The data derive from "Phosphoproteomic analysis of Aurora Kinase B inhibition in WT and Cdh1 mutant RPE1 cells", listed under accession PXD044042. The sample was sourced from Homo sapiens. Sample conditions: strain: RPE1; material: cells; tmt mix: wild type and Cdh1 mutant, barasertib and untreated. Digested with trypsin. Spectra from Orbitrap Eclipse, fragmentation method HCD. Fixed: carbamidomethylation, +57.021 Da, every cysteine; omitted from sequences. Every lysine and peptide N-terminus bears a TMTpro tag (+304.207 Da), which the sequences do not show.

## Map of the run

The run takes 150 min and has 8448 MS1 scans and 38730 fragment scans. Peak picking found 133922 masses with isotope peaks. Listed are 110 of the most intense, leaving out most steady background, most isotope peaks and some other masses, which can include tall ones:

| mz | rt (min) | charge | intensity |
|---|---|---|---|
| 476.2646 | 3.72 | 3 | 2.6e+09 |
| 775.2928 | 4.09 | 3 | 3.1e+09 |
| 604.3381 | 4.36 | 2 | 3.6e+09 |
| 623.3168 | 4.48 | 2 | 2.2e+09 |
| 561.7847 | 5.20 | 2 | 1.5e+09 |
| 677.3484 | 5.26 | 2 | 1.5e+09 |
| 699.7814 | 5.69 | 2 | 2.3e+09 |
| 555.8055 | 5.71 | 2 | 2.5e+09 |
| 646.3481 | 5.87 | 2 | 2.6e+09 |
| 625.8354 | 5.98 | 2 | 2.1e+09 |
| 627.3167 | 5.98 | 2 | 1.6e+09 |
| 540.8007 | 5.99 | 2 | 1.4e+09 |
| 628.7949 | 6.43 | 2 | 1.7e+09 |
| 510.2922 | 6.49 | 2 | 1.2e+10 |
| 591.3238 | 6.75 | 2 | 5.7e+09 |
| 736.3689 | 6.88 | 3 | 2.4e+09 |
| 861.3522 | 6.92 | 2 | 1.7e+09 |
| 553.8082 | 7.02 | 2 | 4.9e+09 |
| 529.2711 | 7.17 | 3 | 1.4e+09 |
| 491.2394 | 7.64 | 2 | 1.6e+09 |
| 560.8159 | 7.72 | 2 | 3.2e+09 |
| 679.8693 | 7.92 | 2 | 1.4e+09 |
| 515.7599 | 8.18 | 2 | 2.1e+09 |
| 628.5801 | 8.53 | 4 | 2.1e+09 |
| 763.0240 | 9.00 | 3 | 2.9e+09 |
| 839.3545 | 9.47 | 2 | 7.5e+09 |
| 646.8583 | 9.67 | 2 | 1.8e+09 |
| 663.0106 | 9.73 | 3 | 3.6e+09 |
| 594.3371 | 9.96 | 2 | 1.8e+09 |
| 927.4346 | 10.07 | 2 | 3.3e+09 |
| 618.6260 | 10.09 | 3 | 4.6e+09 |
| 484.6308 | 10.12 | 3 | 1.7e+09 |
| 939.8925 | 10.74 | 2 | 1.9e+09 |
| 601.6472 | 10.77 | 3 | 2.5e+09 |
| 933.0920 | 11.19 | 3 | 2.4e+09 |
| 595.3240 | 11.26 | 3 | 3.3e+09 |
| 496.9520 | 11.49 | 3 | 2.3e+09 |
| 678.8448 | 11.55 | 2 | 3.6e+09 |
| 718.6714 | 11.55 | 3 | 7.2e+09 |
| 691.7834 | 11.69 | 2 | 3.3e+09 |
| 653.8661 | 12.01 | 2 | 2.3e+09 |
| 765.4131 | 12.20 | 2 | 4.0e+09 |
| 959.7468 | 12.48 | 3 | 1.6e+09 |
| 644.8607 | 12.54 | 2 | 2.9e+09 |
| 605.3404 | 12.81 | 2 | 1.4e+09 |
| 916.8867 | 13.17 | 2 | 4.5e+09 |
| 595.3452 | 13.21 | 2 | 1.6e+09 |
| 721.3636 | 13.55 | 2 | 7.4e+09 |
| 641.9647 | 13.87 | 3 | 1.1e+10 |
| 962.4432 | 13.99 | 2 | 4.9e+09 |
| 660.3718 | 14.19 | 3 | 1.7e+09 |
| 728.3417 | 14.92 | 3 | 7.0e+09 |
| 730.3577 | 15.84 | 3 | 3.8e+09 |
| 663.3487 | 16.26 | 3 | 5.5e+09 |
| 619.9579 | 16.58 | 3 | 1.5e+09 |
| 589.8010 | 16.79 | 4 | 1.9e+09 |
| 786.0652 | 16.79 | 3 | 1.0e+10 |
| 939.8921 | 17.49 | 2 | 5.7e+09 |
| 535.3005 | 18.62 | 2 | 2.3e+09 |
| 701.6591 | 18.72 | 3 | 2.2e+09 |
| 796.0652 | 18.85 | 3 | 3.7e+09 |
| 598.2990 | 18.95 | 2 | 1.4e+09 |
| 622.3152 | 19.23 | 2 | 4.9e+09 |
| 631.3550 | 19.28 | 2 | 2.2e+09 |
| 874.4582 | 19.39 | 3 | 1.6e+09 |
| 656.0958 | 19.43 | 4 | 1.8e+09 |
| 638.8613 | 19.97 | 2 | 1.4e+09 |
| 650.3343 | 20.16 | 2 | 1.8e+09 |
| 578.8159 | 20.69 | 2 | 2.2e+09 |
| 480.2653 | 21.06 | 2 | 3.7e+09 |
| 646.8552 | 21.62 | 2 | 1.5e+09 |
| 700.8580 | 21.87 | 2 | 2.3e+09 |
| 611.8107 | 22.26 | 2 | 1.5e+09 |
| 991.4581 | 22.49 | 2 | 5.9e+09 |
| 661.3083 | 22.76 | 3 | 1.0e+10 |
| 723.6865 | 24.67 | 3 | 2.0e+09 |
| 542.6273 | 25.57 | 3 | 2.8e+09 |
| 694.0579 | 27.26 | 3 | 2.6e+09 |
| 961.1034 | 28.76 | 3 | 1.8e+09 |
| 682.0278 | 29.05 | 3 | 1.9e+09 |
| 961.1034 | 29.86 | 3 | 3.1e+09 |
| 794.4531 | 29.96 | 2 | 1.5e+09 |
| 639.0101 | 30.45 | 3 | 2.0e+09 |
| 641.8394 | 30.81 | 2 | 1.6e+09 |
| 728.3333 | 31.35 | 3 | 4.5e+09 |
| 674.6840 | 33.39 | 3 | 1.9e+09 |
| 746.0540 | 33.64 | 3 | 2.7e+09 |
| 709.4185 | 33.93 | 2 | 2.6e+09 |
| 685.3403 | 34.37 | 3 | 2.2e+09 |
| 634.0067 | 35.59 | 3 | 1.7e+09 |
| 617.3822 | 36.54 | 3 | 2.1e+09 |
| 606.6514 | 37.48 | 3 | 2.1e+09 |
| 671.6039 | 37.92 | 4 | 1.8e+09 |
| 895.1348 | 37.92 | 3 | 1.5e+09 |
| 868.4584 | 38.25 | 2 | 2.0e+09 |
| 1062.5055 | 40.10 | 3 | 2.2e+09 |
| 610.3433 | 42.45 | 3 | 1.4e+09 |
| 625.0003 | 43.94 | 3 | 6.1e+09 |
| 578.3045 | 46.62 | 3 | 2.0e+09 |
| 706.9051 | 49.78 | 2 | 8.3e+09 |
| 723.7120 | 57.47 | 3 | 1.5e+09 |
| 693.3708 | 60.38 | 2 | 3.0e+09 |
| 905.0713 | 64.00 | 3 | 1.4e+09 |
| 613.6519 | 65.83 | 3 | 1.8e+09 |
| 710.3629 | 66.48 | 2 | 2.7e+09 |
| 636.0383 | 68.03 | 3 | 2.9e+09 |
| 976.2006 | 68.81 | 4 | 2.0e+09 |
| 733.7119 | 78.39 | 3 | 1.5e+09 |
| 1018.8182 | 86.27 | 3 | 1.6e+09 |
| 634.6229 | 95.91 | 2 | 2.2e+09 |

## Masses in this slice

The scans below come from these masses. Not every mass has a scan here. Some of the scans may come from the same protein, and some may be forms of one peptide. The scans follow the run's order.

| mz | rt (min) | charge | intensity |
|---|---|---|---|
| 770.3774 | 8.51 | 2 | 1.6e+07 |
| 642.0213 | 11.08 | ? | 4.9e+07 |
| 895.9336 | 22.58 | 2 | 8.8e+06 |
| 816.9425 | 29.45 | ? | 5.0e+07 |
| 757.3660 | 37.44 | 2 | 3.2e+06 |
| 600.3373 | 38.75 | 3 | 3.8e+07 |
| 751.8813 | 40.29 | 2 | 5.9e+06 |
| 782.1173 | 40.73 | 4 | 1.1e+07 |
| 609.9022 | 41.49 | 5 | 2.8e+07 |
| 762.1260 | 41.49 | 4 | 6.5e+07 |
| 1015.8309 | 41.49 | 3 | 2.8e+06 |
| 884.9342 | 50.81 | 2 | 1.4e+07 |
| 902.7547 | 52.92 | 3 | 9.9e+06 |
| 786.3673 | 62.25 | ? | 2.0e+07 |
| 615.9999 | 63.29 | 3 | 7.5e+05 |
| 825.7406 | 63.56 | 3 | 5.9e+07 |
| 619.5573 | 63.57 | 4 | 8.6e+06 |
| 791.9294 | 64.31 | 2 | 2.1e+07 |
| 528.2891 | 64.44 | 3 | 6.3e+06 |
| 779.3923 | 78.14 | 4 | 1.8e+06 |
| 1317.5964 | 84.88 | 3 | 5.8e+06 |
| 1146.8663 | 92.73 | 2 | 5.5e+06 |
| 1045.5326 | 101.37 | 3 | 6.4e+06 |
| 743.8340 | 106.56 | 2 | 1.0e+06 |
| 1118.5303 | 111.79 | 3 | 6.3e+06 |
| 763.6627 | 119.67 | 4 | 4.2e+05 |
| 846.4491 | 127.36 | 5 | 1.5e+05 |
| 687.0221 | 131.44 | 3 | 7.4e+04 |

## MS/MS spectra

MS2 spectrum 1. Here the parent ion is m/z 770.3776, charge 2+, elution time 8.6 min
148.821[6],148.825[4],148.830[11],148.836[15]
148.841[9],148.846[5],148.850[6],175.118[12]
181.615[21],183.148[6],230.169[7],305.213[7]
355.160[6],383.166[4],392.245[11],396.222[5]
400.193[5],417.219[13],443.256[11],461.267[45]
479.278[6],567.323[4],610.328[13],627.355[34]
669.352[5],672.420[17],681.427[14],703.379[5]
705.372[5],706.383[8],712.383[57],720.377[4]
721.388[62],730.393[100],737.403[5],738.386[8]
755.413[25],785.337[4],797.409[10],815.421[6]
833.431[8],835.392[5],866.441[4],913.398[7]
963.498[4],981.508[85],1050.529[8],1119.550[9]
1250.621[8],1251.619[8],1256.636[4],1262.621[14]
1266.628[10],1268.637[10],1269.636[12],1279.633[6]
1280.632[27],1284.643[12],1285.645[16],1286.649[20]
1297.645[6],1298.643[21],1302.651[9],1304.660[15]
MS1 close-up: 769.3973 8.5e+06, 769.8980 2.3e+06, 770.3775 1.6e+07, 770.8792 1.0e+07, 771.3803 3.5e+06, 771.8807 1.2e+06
Likeliest peptide: SS[Phospho]PEQPIGQGR, probability 99%
Explained peaks: y(1) = 175.118, intact tag = 305.213, int PEQ = 355.160, b(1) = 392.245, int QPIG = 396.222, y(4)-NH3 = 400.193, y(4) = 417.219, b(2)-H3PO4 = 461.267, y(6)-NH3 = 610.328, y(6) = 627.355, parent-H3PO4++ = 721.388, y(7)-NH3 = 738.386, y(7) = 755.413, b(4) = 785.337, b(5)-H3PO4 = 815.421, y(8)-H2O = 866.441, b(5) = 913.398, y(9)-H2O = 963.498, y(9) = 981.508, y(10)-H3PO4 = 1050.529

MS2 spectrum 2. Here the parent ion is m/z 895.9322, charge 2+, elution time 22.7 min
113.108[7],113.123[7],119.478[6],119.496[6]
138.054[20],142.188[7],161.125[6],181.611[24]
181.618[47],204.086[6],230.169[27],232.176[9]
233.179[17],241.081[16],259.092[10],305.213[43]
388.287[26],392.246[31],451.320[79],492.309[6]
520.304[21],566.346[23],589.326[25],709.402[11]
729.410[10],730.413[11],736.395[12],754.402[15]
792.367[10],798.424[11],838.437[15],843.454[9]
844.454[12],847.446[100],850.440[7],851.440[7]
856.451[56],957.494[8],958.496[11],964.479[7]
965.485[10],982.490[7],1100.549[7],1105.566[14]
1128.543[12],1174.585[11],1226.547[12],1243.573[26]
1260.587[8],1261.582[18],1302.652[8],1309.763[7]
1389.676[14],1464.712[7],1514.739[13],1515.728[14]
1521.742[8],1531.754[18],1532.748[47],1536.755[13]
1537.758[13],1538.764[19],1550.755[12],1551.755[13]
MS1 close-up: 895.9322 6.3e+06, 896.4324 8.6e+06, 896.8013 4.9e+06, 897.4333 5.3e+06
Likeliest peptide: SQS[Phospho]FNNYDK, probability 99%
Explained peaks: intact tag = 305.213, b(1) = 392.246, y(1) = 451.320, a(2) = 492.309, b(2) = 520.304, y(2) = 566.346, b(3)-H3PO4 = 589.326, y(3) = 729.410, b(4)-H3PO4 = 736.395, y(4) = 843.454, b(5)-H3PO4 = 850.440, b(5)-H3PO4 M+1 = 851.440, y(5) = 957.494, b(6)-H3PO4 = 964.479

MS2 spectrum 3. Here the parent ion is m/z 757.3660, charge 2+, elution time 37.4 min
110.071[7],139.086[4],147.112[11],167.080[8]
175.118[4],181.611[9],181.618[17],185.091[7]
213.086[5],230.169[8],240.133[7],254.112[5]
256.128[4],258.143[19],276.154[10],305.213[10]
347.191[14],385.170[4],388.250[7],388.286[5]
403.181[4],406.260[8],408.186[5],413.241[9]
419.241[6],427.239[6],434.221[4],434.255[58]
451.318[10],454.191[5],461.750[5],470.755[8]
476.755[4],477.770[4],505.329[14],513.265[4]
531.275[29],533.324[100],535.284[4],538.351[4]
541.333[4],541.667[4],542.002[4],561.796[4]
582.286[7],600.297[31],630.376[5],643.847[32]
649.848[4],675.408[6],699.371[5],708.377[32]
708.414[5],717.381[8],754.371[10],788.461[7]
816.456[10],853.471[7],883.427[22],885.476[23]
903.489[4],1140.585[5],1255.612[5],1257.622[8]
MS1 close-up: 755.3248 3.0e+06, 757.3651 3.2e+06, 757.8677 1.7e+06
Likeliest peptide: EVPDADS[Phospho]LQR, probability 35%
Explained peaks: y(1) = 175.118, intact tag = 305.213, y(6)++ = 385.170, a(1) = 406.260, b(1) = 434.255, a(2) = 505.329, b(2) = 533.324, b(3) = 630.376, parent-H3PO4++ = 708.377, y(8)-H3PO4 = 883.427

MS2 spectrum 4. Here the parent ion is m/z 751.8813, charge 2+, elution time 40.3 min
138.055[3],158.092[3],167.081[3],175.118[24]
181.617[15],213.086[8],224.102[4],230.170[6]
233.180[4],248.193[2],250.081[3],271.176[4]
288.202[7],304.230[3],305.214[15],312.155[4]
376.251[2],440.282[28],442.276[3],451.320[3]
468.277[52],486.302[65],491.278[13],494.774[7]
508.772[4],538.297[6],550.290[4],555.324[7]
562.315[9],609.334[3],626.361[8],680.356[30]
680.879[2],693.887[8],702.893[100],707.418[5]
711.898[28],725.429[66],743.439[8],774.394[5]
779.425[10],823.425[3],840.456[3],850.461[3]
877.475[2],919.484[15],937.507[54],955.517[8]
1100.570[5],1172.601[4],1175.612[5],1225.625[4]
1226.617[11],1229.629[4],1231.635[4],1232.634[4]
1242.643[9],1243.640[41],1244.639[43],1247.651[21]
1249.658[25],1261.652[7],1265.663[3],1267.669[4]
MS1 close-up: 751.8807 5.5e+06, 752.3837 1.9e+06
Likeliest peptide: YPDVAS[Phospho]PTLR, probability 99%
Explained peaks: y(1)-NH3 = 158.092, y(1) = 175.118, int PD = 213.086, y(2)-NH3 = 271.176, y(2) = 288.202, intact tag = 305.214, int PDV = 312.155, a(1) = 440.282, b(1) = 468.277, y(4) = 486.302, y(5)-H3PO4 = 555.324, y(6)-H3PO4 = 626.361, b(3) = 680.356, parent-H3PO4++ = 702.893, y(7)-H3PO4 = 725.429, b(4) = 779.425, y(8)-H3PO4 = 840.456, b(5) = 850.461, b(6)-H3PO4 = 919.484, y(9)-H3PO4 = 937.507

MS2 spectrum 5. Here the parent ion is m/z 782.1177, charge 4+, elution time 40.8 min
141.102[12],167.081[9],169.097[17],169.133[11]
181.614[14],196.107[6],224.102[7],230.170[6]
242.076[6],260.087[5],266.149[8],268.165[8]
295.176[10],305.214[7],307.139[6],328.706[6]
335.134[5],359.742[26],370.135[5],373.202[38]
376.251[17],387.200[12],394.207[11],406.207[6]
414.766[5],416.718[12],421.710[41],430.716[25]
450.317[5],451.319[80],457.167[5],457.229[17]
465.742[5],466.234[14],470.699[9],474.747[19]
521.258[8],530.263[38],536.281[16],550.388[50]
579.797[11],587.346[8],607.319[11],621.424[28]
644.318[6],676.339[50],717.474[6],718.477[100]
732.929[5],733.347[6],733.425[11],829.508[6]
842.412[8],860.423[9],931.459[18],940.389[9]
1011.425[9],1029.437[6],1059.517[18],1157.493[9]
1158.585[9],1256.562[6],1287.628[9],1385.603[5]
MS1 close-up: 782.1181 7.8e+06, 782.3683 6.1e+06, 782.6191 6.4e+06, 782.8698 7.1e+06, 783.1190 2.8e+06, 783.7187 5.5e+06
Likeliest peptide: ACAS[Phospho]PSAQVEGS[Phospho]PVAGSDGSQPAVK, probability 80% or ACAS[Phospho]PSAQVEGSPVAGS[Phospho]DGSQPAVK, probability 15%
Explained peaks (first sequence): int PA-CO = 141.102, int PA = 169.097, int GSD-H2O = 242.076, int GSD = 260.087, int PVA = 268.165, intact tag = 305.214, y(4)++ = 359.742, b(1) = 376.251, y(1) = 451.319, b(2) = 536.281, y(2) = 550.388, b(3) = 607.319, y(3) = 621.424, b(4)-H3PO4 = 676.339, y(4) = 718.477, y(5)-NH3 = 829.508, y(14)++ = 842.412, b(6)-H3PO4 = 860.423, b(7)-H3PO4 = 931.459, b(6)-H2O = 940.389, b(7)-H2O = 1011.425, b(7) = 1029.437, b(8)-H3PO4 = 1059.517, b(8) = 1157.493, b(9)-H3PO4 = 1158.585, b(9) = 1256.562, b(10)-H3PO4 = 1287.628, b(10) = 1385.603

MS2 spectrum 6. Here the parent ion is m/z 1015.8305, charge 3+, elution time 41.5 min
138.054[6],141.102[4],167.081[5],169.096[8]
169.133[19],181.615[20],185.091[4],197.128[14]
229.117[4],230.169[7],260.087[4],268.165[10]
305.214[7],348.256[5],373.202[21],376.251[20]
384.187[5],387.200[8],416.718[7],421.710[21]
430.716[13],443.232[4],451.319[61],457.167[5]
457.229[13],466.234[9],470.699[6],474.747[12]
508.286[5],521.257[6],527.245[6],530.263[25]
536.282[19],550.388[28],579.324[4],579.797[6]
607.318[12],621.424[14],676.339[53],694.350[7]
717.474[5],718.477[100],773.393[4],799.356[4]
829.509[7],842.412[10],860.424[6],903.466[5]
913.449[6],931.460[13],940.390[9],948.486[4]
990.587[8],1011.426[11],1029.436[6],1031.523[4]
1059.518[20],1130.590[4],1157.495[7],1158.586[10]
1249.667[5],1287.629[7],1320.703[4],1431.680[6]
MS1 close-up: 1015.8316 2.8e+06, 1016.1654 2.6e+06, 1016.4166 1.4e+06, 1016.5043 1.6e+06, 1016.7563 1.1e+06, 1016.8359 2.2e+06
Likeliest peptide: ACAS[Phospho]PSAQVEGSPVAGSDGSQPAVK, probability 98%
Explained peaks: int PA-CO = 141.102, int PS-H2O = 167.081, int PA = 169.096, int PV-CO = 169.133, int PS = 185.091, int PV = 197.128, int VE = 229.117, int GSD = 260.087, int PVA = 268.165, intact tag = 305.214, a(1) = 348.256, b(1) = 376.251, int PSAQ = 384.187, y(1) = 451.319, a(2) = 508.286, int PVAGSD = 527.245, b(2) = 536.282, y(2) = 550.388, a(3) = 579.324, b(3) = 607.318, y(3) = 621.424, b(4)-H3PO4 = 676.339, y(4) = 718.477, b(5)-H3PO4 = 773.393, y(5)-NH3 = 829.509, b(6)-H3PO4 = 860.424, b(7)-H3PO4 = 931.460, b(6)-H2O = 940.390, y(7) = 990.587, b(7)-H2O = 1011.426, b(7) = 1029.436, b(8)-H3PO4 = 1059.518, b(8) = 1157.495, b(9)-H3PO4 = 1158.586, y(10) = 1249.667, b(10)-H3PO4 = 1287.629, y(11) = 1320.703, b(12)-H3PO4 = 1431.680

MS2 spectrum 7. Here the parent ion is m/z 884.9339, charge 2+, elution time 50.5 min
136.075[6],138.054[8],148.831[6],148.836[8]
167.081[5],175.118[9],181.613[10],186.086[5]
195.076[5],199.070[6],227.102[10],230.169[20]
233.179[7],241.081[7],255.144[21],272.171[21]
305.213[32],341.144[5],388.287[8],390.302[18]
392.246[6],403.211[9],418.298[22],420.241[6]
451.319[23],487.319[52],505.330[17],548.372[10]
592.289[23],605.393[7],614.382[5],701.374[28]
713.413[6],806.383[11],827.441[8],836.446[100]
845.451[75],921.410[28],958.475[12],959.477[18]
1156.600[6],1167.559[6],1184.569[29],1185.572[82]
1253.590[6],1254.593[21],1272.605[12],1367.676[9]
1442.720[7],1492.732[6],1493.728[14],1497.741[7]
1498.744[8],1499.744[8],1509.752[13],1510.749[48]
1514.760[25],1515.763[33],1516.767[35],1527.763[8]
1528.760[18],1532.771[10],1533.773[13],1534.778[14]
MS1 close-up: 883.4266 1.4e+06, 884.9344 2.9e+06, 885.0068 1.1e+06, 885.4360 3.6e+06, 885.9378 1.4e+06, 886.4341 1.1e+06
Likeliest peptide: LS[Phospho]PEQEGQLMPR, probability 99%
Explained peaks: y(1) = 175.118, y(2)-NH3 = 255.144, y(2) = 272.171, intact tag = 305.213, a(1) = 390.302, y(3) = 403.211, b(1) = 418.298, b(2)-H3PO4 = 487.319, y(6) = 701.374, b(4)-H3PO4 = 713.413, y(8) = 958.475, y(10) = 1184.569

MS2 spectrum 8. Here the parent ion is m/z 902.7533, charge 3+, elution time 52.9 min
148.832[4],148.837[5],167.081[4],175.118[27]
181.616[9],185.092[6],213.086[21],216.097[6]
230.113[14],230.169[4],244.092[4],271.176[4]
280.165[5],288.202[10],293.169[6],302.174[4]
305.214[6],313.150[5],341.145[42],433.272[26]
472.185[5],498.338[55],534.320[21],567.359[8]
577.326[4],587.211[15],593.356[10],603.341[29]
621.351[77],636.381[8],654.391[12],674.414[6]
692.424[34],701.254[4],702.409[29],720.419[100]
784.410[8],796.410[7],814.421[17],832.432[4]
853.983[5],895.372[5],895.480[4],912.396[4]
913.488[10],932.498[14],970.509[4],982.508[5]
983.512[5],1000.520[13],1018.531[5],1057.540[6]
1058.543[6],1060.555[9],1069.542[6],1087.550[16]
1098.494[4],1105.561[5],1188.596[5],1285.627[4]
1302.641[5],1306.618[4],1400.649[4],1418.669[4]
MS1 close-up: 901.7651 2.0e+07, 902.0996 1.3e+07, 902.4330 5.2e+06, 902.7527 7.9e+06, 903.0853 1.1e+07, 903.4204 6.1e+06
Likeliest peptide: QTSVPDQMDNTSSVCSS[Phospho]PLIR, probability 98%
Explained peaks: y(1) = 175.118, int PD-CO = 185.092, int PD = 213.086, int NT = 216.097, int DQ = 244.092, y(2)-NH3 = 271.176, y(2) = 288.202, intact tag = 305.214, int PDQ = 341.145, b(1) = 433.272, int PDQM = 472.185, y(4) = 498.338, b(2) = 534.320, y(5)-H3PO4 = 567.359, int PDQMD = 587.211, a(3) = 593.356, b(3)-H2O = 603.341, b(3) = 621.351, y(6)-H3PO4 = 654.391, a(4) = 692.424, int PDQMDN = 701.254, b(4)-H2O = 702.409, b(4) = 720.419, y(7)-H3PO4 = 814.421, y(7)-NH3 = 895.372, y(7) = 912.396, y(8)-H3PO4 = 913.488, b(6) = 932.498, y(9)-H3PO4 = 1000.520, b(7) = 1060.555, y(10)-H3PO4 = 1087.550, y(9) = 1098.494, y(11)-H3PO4 = 1188.596, y(12)-H3PO4 = 1302.641, b(9) = 1306.618

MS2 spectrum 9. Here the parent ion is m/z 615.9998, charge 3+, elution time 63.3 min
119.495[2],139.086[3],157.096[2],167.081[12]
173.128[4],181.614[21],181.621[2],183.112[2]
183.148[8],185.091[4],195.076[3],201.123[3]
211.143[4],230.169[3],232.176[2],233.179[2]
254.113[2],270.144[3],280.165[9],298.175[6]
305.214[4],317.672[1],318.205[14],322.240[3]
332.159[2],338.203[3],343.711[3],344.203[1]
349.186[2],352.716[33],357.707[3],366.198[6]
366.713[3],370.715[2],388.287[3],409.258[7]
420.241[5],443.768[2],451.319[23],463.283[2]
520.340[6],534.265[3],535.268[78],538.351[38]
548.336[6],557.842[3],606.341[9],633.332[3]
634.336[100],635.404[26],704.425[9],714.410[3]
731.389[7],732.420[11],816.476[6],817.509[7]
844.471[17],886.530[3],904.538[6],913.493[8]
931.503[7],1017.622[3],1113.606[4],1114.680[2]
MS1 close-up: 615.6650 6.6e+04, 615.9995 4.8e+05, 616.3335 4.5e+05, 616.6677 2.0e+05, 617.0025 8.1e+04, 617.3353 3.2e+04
Likeliest peptide: DDVPLSLS[Phospho]PSK, probability 99%
Explained peaks: int PS-CO = 157.096, int PS-H2O = 167.081, int LS-CO = 173.128, int LS-H2O = 183.112, int PL-CO = 183.148, int PS = 185.091, int LS = 201.123, int PL = 211.143, int PLS-H2O = 280.165, int PLS = 298.175, intact tag = 305.214, y(3)++ = 318.205, y(4)-H3PO4++ = 352.716, y(5)-H3PO4++ = 409.258, b(1) = 420.241, y(1) = 451.319, y(2)-H2O = 520.340, b(2) = 535.268, y(2) = 538.351, y(8)-H3PO4++ = 557.842, a(3) = 606.341, b(3) = 634.336, y(3) = 635.404, y(4)-H3PO4 = 704.425, b(4) = 731.389, a(5) = 816.476, y(5)-H3PO4 = 817.509, b(5) = 844.471, y(6)-H3PO4 = 904.538, b(6)-H2O = 913.493, b(6) = 931.503, y(7)-H3PO4 = 1017.622, b(8)-H3PO4 = 1113.606, y(8)-H3PO4 = 1114.680

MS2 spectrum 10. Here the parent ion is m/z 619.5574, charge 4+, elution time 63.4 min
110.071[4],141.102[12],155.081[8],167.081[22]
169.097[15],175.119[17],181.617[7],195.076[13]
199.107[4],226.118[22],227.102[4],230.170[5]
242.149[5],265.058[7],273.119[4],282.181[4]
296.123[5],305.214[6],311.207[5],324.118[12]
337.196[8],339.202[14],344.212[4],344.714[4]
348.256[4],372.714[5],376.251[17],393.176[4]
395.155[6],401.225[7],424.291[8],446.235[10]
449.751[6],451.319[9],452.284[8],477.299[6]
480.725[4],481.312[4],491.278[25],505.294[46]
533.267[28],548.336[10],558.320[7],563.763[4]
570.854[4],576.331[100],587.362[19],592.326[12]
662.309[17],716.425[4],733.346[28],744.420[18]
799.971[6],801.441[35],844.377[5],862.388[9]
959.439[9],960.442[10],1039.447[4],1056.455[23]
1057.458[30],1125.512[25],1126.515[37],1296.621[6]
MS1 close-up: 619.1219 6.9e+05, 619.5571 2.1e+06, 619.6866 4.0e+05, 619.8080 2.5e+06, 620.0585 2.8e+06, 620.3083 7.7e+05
Likeliest peptide: AEAPAGPALGLPS[Phospho]PEAESGVDR, probability 99%
Explained peaks: int AP-CO = 141.102, int GP = 155.081, int AP = 169.097, y(1) = 175.119, int PE-CO = 199.107, int PAG = 226.118, int PE = 227.102, int ALG = 242.149, int PS[Phospho] = 265.058, y(2)-NH3 = 273.119, int PAL = 282.181, intact tag = 305.214, int GPAL = 339.202, a(1) = 348.256, b(1) = 376.251, y(4) = 446.235, int PALGL = 452.284, a(2) = 477.299, b(2) = 505.294, y(5) = 533.267, a(3) = 548.336, b(3)-H2O = 558.320, b(3) = 576.331, y(6) = 662.309, a(5) = 716.425, y(7) = 733.346, b(5) = 744.420, b(6) = 801.441, y(8)-H2O = 844.377, y(8) = 862.388, y(9) = 959.439, y(9) M+1 = 960.442, y(11)-H3PO4 = 1125.512

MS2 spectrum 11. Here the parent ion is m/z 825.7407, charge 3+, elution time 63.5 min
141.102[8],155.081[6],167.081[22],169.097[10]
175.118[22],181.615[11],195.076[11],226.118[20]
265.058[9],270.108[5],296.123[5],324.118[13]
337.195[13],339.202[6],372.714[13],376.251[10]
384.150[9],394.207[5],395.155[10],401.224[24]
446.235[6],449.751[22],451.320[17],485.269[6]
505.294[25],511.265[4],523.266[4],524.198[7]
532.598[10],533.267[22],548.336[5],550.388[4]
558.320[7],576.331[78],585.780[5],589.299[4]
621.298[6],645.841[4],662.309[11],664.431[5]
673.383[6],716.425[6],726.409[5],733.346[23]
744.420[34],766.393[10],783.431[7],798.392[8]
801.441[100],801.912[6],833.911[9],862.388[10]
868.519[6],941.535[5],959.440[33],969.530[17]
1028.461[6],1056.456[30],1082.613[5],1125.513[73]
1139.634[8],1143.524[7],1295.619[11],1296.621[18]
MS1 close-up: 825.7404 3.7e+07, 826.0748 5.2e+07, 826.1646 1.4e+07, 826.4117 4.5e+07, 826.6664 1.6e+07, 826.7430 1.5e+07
The same neutral mass as scan 10, at another charge and at about the same time. Recurring here: scan 10's b(6), y(1), y(4), y(5), y(6), y(7), y(8) and y(9).
Likeliest peptide: AEAPAGPALGLPS[Phospho]PEAESGVDR, probability 99%
Explained peaks: int AP-CO = 141.102, int GP = 155.081, int AP = 169.097, y(1) = 175.118, int PAG = 226.118, int PS[Phospho] = 265.058, int GPAL = 339.202, b(1) = 376.251, int PAGPA = 394.207, y(4) = 446.235, b(2) = 505.294, y(5) = 533.267, a(3) = 548.336, b(3)-H2O = 558.320, b(3) = 576.331, y(6) = 662.309, b(4) = 673.383, a(5) = 716.425, b(5)-H2O = 726.409, y(7) = 733.346, b(5) = 744.420, b(6)-H2O = 783.431, b(6) = 801.441, y(8) = 862.388, a(8) = 941.535, y(9) = 959.440, b(8) = 969.530, y(10)-H3PO4 = 1028.461, b(9) = 1082.613, y(11)-H3PO4 = 1125.513, b(10) = 1139.634, y(13)-H3PO4 = 1295.619

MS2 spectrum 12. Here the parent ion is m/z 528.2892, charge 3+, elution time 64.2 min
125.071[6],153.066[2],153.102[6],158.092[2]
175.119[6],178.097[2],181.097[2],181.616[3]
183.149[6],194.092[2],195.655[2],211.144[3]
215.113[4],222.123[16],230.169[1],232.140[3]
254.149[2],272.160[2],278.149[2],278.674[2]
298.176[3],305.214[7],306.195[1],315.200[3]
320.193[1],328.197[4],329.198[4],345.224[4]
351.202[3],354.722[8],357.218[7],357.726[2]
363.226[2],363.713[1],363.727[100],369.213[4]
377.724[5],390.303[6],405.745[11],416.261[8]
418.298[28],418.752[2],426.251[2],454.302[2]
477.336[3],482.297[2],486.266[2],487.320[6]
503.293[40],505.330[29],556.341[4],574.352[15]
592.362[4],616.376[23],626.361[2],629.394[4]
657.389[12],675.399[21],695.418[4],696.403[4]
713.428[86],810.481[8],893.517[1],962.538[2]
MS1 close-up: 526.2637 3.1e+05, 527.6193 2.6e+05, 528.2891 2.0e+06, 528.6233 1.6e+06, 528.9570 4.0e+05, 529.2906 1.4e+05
Likeliest peptide: LSST[Phospho]PPLSALGR, probability 95%
Explained peaks: y(1)-NH3 = 158.092, y(1) = 175.119, int PL-CO = 183.149, int PL = 211.144, y(2)-NH3 = 215.113, y(2) = 232.140, int LSA-H2O = 254.149, int LSA = 272.160, int PLS = 298.176, intact tag = 305.214, y(3)-NH3 = 328.197, y(3) = 345.224, y(7)++ = 357.218, int PLSA = 369.213, a(1) = 390.303, y(8)++ = 405.745, y(4) = 416.261, b(1) = 418.298, a(2) = 477.336, int PLSAL = 482.297, y(5)-NH3 = 486.266, b(2)-H2O = 487.320, y(5) = 503.293, b(2) = 505.330, b(3)-H2O = 574.352, b(3) = 592.362, y(6) = 616.376, b(4)-H3PO4 = 675.399, y(7)-H2O = 695.418, y(7)-NH3 = 696.403, y(7) = 713.428, y(8) = 810.481, y(9)-H3PO4 = 893.517

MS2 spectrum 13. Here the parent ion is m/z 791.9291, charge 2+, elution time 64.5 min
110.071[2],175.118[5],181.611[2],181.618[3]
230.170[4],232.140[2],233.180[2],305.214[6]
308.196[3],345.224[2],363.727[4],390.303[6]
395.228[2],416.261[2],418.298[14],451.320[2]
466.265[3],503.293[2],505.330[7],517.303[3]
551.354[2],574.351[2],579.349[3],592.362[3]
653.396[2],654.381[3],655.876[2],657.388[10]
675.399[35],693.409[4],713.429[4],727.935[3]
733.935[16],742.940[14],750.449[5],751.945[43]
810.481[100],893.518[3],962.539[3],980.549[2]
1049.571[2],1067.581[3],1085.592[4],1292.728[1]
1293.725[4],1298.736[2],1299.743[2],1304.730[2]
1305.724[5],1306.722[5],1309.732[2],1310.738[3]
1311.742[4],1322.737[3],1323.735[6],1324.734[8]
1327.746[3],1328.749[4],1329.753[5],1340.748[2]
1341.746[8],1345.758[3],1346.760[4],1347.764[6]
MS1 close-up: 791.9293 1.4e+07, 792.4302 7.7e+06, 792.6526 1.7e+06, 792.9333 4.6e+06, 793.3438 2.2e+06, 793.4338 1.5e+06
Same neutral mass as scan 12, at another charge and at about the same time. Shared peaks include scan 12's b(3), y(1), y(2), y(3), y(4), y(5), y(7) and y(8).
Likeliest peptide: LSST[Phospho]PPLSALGR, probability 98%
Explained peaks: y(1) = 175.118, y(2) = 232.140, intact tag = 305.214, int PPL = 308.196, y(3) = 345.224, a(1) = 390.303, int PPLS = 395.228, y(4) = 416.261, b(1) = 418.298, int PPLSA = 466.265, y(5) = 503.293, b(2) = 505.330, b(3)-H2O = 574.351, int PPLSAL = 579.349, b(3) = 592.362, b(4)-H3PO4 = 675.399, y(7) = 713.429, parent-H3PO4++ = 742.940, y(8) = 810.481, y(9)-H3PO4 = 893.518, y(10)-H3PO4 = 980.549, y(11)-H3PO4 = 1067.581

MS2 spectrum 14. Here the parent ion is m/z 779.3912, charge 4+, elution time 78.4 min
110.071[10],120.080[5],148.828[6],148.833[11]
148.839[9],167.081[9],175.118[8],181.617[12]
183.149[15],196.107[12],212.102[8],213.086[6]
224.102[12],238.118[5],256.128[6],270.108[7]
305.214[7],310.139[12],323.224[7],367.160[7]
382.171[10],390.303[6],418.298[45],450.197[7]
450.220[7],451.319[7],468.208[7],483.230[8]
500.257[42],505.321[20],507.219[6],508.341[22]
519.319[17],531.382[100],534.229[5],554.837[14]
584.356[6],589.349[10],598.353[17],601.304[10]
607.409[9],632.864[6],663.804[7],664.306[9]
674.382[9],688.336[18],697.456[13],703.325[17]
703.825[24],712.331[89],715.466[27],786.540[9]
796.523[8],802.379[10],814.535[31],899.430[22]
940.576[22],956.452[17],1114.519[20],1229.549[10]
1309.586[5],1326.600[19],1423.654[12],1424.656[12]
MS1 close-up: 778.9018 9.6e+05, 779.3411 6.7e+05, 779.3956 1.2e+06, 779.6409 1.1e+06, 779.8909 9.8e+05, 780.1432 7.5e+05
Likeliest peptide: LIPSVGS[Phospho]PASSTPLPPDGTGPNSTPNNR, probability 98%
Explained peaks: y(1) = 175.118, int PN = 212.102, int PD = 213.086, int PAS-H2O = 238.118, int PAS = 256.128, int PDG = 270.108, intact tag = 305.214, int PPD = 310.139, int PPDG = 367.160, a(1) = 390.303, b(1) = 418.298, y(8)++ = 450.220, int PPDGT = 468.208, y(4)-NH3 = 483.230, y(4) = 500.257, b(2) = 531.382, y(5) = 601.304, y(13)++ = 663.804, y(13)++ M+1 = 664.306, y(6) = 688.336, b(4)-H2O = 697.456, y(14)-H2O++ = 703.325, y(14)-H2O++ M+1 = 703.825, y(14)++ = 712.331, b(4) = 715.466, a(5) = 786.540, b(5)-H2O = 796.523, y(7) = 802.379, b(5) = 814.535, y(8) = 899.430, b(7)-H3PO4 = 940.576, y(9) = 956.452, y(11) = 1114.519, y(12) = 1229.549, y(13)-NH3 = 1309.586, y(13) = 1326.600, y(14) = 1423.654, y(14) M+1 = 1424.656

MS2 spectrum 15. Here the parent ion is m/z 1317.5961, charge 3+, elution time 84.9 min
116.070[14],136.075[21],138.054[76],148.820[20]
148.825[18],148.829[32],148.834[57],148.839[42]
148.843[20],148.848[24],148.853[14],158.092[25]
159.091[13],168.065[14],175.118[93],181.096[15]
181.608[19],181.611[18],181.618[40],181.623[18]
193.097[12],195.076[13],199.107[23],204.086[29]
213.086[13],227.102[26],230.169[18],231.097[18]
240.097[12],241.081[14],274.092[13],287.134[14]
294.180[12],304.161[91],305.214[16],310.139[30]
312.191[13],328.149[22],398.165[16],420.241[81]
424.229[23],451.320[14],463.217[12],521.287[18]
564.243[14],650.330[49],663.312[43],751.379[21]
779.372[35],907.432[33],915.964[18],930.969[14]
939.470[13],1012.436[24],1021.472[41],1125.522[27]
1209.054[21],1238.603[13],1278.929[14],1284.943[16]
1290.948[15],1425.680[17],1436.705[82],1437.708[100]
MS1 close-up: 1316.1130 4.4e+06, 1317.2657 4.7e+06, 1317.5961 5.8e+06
Likeliest peptide: DTEEQNPET[Phospho]VNWEDRPSTPTILGYEVMEER at M+2, probability 60% or DTEEQNPET[Phospho]VN[Deamidated]WEDRPSTPTILGYEVMEER at M+1, probability 25% or DTEEQNPETVNWEDRPST[Phospho]PTILGYEVMEER at M+2, probability 10%
Explained peaks (first sequence): immonium Y = 136.075, y(1)-NH3 = 158.092, immonium W = 159.091, y(1) = 175.118, int TP-H2O = 181.096, int TP = 199.107, int TE-H2O = 213.086, int PE = 227.102, int TE = 231.097, y(2)-NH3 = 287.134, int PTI-H2O = 294.180, y(2) = 304.161, intact tag = 305.214, int PTI = 312.191, b(1) = 420.241, int LGYE = 463.217, b(2) = 521.287, y(4) = 564.243, b(3) = 650.330, y(5) = 663.312, a(4) = 751.379, b(4) = 779.372, b(5) = 907.432, y(16)++ = 939.470, y(8) = 1012.436, b(6) = 1021.472, y(9) = 1125.522, y(10) = 1238.603, y(12) = 1436.705, y(12) M+1 = 1437.708

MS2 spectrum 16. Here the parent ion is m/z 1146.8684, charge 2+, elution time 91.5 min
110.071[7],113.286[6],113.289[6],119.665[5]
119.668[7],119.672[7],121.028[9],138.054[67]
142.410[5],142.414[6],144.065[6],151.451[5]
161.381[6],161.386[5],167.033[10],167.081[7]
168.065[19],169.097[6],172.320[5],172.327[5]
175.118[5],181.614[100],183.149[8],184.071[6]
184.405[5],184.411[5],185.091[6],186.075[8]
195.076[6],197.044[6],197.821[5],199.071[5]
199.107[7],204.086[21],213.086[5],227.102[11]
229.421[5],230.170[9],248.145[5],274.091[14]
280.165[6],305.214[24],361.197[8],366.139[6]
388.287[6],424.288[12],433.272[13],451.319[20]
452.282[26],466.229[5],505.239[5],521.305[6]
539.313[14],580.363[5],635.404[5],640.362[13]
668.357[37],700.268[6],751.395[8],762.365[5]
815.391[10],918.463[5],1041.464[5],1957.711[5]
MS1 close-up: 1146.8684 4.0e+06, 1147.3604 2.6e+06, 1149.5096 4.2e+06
Likeliest peptide: no reliable match

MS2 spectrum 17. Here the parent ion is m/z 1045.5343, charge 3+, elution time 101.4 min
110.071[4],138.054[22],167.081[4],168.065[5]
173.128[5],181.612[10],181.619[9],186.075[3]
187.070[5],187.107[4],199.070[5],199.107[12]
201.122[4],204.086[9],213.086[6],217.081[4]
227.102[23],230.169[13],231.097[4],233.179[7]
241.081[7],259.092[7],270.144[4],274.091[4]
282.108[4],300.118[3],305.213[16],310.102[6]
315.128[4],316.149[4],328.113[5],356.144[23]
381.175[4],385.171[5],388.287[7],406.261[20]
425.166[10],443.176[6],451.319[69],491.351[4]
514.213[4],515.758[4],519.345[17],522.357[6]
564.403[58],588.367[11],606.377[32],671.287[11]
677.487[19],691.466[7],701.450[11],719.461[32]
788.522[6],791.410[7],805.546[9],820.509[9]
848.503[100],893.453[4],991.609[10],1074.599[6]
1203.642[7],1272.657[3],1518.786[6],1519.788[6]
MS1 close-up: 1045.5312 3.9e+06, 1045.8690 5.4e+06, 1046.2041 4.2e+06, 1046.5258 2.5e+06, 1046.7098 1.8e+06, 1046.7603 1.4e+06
Likeliest peptide: TLSLEPEESLDVS[Phospho]ETEGEQILK, probability 55% or TLSLEPEESLDVSET[Phospho]EGEQILK, probability 40%
Explained peaks (first sequence): int LS-CO = 173.128, int EG = 187.070, int ES-H2O = 199.070, int EP-CO = 199.107, int LS = 201.122, int ET-H2O = 213.086, int ES = 217.081, int EP = 227.102, int ET = 231.097, int EE-H2O = 241.081, int EE = 259.092, intact tag = 305.213, int GEQ = 315.128, int SLD = 316.149, int EPE = 356.144, b(1) = 406.261, int PEES = 443.176, y(1) = 451.319, a(2) = 491.351, b(2) = 519.345, y(2) = 564.403, b(3)-H2O = 588.367, b(3) = 606.377, int PEESLD = 671.287, y(3) = 677.487, a(4) = 691.466, b(4)-H2O = 701.450, b(4) = 719.461, y(4)-NH3 = 788.522, y(4) = 805.546, a(5) = 820.509, b(5) = 848.503, y(6) = 991.609, b(7) = 1074.599, b(8) = 1203.642, b(9)-H2O = 1272.657, b(11) = 1518.786, b(11) M+1 = 1519.788

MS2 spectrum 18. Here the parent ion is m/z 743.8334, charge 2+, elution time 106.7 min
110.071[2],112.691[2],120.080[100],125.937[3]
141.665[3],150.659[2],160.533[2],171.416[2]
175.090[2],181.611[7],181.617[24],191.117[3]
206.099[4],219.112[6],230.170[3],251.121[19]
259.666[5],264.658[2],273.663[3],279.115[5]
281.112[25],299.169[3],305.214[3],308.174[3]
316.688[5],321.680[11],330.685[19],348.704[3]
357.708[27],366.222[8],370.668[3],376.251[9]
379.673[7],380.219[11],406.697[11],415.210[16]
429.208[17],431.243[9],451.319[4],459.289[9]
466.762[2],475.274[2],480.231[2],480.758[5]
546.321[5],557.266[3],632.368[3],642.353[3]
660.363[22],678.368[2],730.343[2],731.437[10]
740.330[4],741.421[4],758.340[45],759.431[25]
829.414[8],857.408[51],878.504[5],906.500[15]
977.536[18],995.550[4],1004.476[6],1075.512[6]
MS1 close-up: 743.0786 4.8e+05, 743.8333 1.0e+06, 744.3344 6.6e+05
Likeliest peptide: no reliable match

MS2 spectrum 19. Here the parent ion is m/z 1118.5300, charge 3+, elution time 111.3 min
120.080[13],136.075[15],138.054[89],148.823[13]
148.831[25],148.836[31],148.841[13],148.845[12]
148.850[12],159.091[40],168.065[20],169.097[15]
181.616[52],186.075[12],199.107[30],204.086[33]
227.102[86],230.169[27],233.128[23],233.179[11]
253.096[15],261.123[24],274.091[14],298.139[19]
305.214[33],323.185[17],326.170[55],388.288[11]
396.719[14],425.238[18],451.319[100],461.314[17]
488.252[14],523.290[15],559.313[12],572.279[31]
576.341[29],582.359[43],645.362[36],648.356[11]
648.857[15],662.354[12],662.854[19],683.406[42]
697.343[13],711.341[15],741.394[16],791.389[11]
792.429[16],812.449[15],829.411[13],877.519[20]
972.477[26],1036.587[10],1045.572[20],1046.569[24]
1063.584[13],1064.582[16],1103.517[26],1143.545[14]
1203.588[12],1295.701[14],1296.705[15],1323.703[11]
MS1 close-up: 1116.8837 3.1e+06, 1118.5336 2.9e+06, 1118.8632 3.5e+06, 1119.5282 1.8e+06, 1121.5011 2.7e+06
Likeliest peptide: ERS[Phospho]ISADSFDQRDPGTPNDDSDIK, probability 30% or ERSIS[Phospho]ADSFDQRDPGTPNDDSDIK, probability 20%
Explained peaks (first sequence): immonium F = 120.080, intact tag = 305.214, y(1) = 451.319, b(7)-H3PO4++ = 523.290, b(7)++ = 572.279, b(7)-H3PO4 = 1045.572, b(7)-H3PO4 M+1 = 1046.569, b(7) = 1143.545

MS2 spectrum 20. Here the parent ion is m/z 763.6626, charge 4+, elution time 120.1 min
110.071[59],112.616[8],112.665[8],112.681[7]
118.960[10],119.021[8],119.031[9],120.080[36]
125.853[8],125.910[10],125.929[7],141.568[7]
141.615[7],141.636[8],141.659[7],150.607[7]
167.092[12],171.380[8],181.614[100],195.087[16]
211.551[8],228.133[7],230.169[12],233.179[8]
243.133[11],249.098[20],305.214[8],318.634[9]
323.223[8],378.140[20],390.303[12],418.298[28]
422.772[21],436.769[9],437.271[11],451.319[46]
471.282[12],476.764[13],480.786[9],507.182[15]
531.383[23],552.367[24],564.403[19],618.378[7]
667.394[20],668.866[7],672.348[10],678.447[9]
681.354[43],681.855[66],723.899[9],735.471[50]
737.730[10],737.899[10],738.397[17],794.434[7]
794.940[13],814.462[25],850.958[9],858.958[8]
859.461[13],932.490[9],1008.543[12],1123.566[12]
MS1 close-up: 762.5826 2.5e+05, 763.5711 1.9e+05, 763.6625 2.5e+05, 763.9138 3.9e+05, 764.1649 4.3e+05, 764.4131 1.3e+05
Likeliest peptide: LLFGHSTEGDILELVDGHFDTK, probability 99%
Explained peaks: immonium H = 110.071, immonium F = 120.080, int GH-CO = 167.092, int GH = 195.087, int LE = 243.133, intact tag = 305.214, a(1) = 390.303, b(1) = 418.298, b(5)++ = 436.769, y(1) = 451.319, b(6)-H2O++ = 471.282, b(2) = 531.383, y(2) = 552.367, y(3) = 667.394, b(10)-H2O++ = 672.348, b(3) = 678.447, b(10)++ = 681.354, b(10)++ M+1 = 681.855, b(4) = 735.471, b(11)++ = 737.899, b(11)++ M+1 = 738.397, b(12)++ = 794.434, y(4) = 814.462, b(13)++ = 858.958, b(13)++ M+1 = 859.461, y(6) = 1008.543, y(7) = 1123.566

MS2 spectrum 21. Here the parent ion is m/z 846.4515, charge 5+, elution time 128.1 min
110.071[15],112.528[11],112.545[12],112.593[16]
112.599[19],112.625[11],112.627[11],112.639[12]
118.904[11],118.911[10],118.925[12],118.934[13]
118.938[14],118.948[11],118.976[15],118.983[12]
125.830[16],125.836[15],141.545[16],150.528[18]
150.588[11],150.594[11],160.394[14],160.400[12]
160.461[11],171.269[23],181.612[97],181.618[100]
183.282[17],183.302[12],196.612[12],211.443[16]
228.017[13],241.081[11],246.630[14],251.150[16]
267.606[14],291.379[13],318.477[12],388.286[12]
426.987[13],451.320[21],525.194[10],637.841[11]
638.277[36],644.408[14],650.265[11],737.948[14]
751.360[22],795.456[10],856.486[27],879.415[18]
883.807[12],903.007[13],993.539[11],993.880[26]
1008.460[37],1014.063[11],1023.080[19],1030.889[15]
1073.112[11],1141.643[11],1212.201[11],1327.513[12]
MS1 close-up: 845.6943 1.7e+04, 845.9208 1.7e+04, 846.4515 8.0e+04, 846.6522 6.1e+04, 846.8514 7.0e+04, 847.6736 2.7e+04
Likeliest peptide: unassigned

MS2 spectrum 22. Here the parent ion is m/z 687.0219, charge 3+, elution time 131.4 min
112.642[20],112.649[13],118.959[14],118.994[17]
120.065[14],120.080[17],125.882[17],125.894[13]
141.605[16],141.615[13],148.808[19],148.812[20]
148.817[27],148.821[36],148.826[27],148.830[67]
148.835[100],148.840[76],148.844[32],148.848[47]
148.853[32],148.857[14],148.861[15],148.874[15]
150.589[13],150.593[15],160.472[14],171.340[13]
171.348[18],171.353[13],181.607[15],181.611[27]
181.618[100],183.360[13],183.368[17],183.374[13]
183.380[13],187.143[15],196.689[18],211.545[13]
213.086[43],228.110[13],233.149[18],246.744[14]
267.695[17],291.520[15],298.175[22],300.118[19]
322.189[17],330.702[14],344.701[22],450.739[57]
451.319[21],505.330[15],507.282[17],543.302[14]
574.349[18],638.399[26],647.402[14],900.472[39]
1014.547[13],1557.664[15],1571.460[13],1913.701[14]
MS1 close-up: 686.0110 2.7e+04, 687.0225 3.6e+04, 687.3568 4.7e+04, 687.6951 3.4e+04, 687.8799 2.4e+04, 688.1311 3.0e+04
Likeliest peptide: no reliable match

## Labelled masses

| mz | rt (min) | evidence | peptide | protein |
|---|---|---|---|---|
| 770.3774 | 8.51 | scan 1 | SS[Phospho]PEQPIGQGR | INTS1 |
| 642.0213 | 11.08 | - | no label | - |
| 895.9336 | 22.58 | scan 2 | SQS[Phospho]FNNYDK | NAV2 |
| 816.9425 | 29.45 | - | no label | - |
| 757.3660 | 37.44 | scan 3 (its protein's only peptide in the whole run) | EVPDADS[Phospho]LQR (only a guess) | XIRP2, if the peptide is right (rests on one peptide) |
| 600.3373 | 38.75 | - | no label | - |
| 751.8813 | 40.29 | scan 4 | YPDVAS[Phospho]PTLR | NAV2 |
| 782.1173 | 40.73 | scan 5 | ACAS[Phospho]PSAQVEGS[Phospho]PVAGSDGSQPAVK (site uncertain) | LRWD1 |
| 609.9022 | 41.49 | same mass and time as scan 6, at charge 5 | ACAS[Phospho]PSAQVEGSPVAGSDGSQPAVK | LRWD1 |
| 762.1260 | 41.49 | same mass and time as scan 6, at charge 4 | ACAS[Phospho]PSAQVEGSPVAGSDGSQPAVK | LRWD1 |
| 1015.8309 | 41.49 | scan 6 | ACAS[Phospho]PSAQVEGSPVAGSDGSQPAVK | LRWD1 |
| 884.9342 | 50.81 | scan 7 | LS[Phospho]PEQEGQLMPR | INTS1 |
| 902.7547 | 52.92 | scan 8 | QTSVPDQMDNTSSVCSS[Phospho]PLIR | SNX16 |
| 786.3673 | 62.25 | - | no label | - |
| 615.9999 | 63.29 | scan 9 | DDVPLSLS[Phospho]PSK | LRWD1 |
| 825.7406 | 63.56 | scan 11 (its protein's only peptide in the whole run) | AEAPAGPALGLPS[Phospho]PEAESGVDR | NCBP3 (rests on one peptide) |
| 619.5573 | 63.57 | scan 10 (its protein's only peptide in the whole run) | AEAPAGPALGLPS[Phospho]PEAESGVDR | NCBP3 (rests on one peptide) |
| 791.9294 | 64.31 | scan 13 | LSST[Phospho]PPLSALGR | INTS1 |
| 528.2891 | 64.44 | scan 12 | LSST[Phospho]PPLSALGR | INTS1 |
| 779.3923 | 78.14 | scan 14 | LIPSVGS[Phospho]PASSTPLPPDGTGPNSTPNNR | BCL9 |
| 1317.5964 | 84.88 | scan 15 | DTEEQNPET[Phospho]VNWEDRPSTPTILGYEVMEER at M+2 (modification uncertain) | SNX16 |
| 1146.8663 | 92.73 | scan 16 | no label | - |
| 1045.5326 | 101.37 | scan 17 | TLSLEPEESLDVS[Phospho]ETEGEQILK (site uncertain) | SNX16 |
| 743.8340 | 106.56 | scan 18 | no label | - |
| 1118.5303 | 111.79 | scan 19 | ERS[Phospho]ISADSFDQRDPGTPNDDSDIK (only a guess) | BCL9, if the peptide is right |
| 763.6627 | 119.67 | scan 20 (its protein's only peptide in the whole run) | LLFGHSTEGDILELVDGHFDTK | ENOPH1 (rests on one peptide) |
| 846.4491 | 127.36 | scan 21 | no label | - |
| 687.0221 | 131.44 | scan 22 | no label | - |

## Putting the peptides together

- Scans 1, 7, 12 and 13: 3 peptides of Integrator complex subunit 1 (INTS1, Q8N201). These scans cover residues 80-91, 306-317 and 1326-1336 of its 2190 residues.
- Scans 2 and 4: 2 peptides of Neuron navigator 2 (NAV2, Q8IVL1). These scans cover residues 309-317 and 1314-1323 of its 2488 residues.
- Scans 5, 6 and 9: 2 peptides of Leucine-rich repeat and WD repeat-containing protein 1 (LRWD1, Q9UFC0). These scans cover residues 236-246 and 248-272 of its 647 residues.
- Scans 8, 15 and 17: 3 peptides of Sorting nexin-16 (SNX16, P57768). These scans cover residues 54-74, 92-121 and 274-295 of its 344 residues.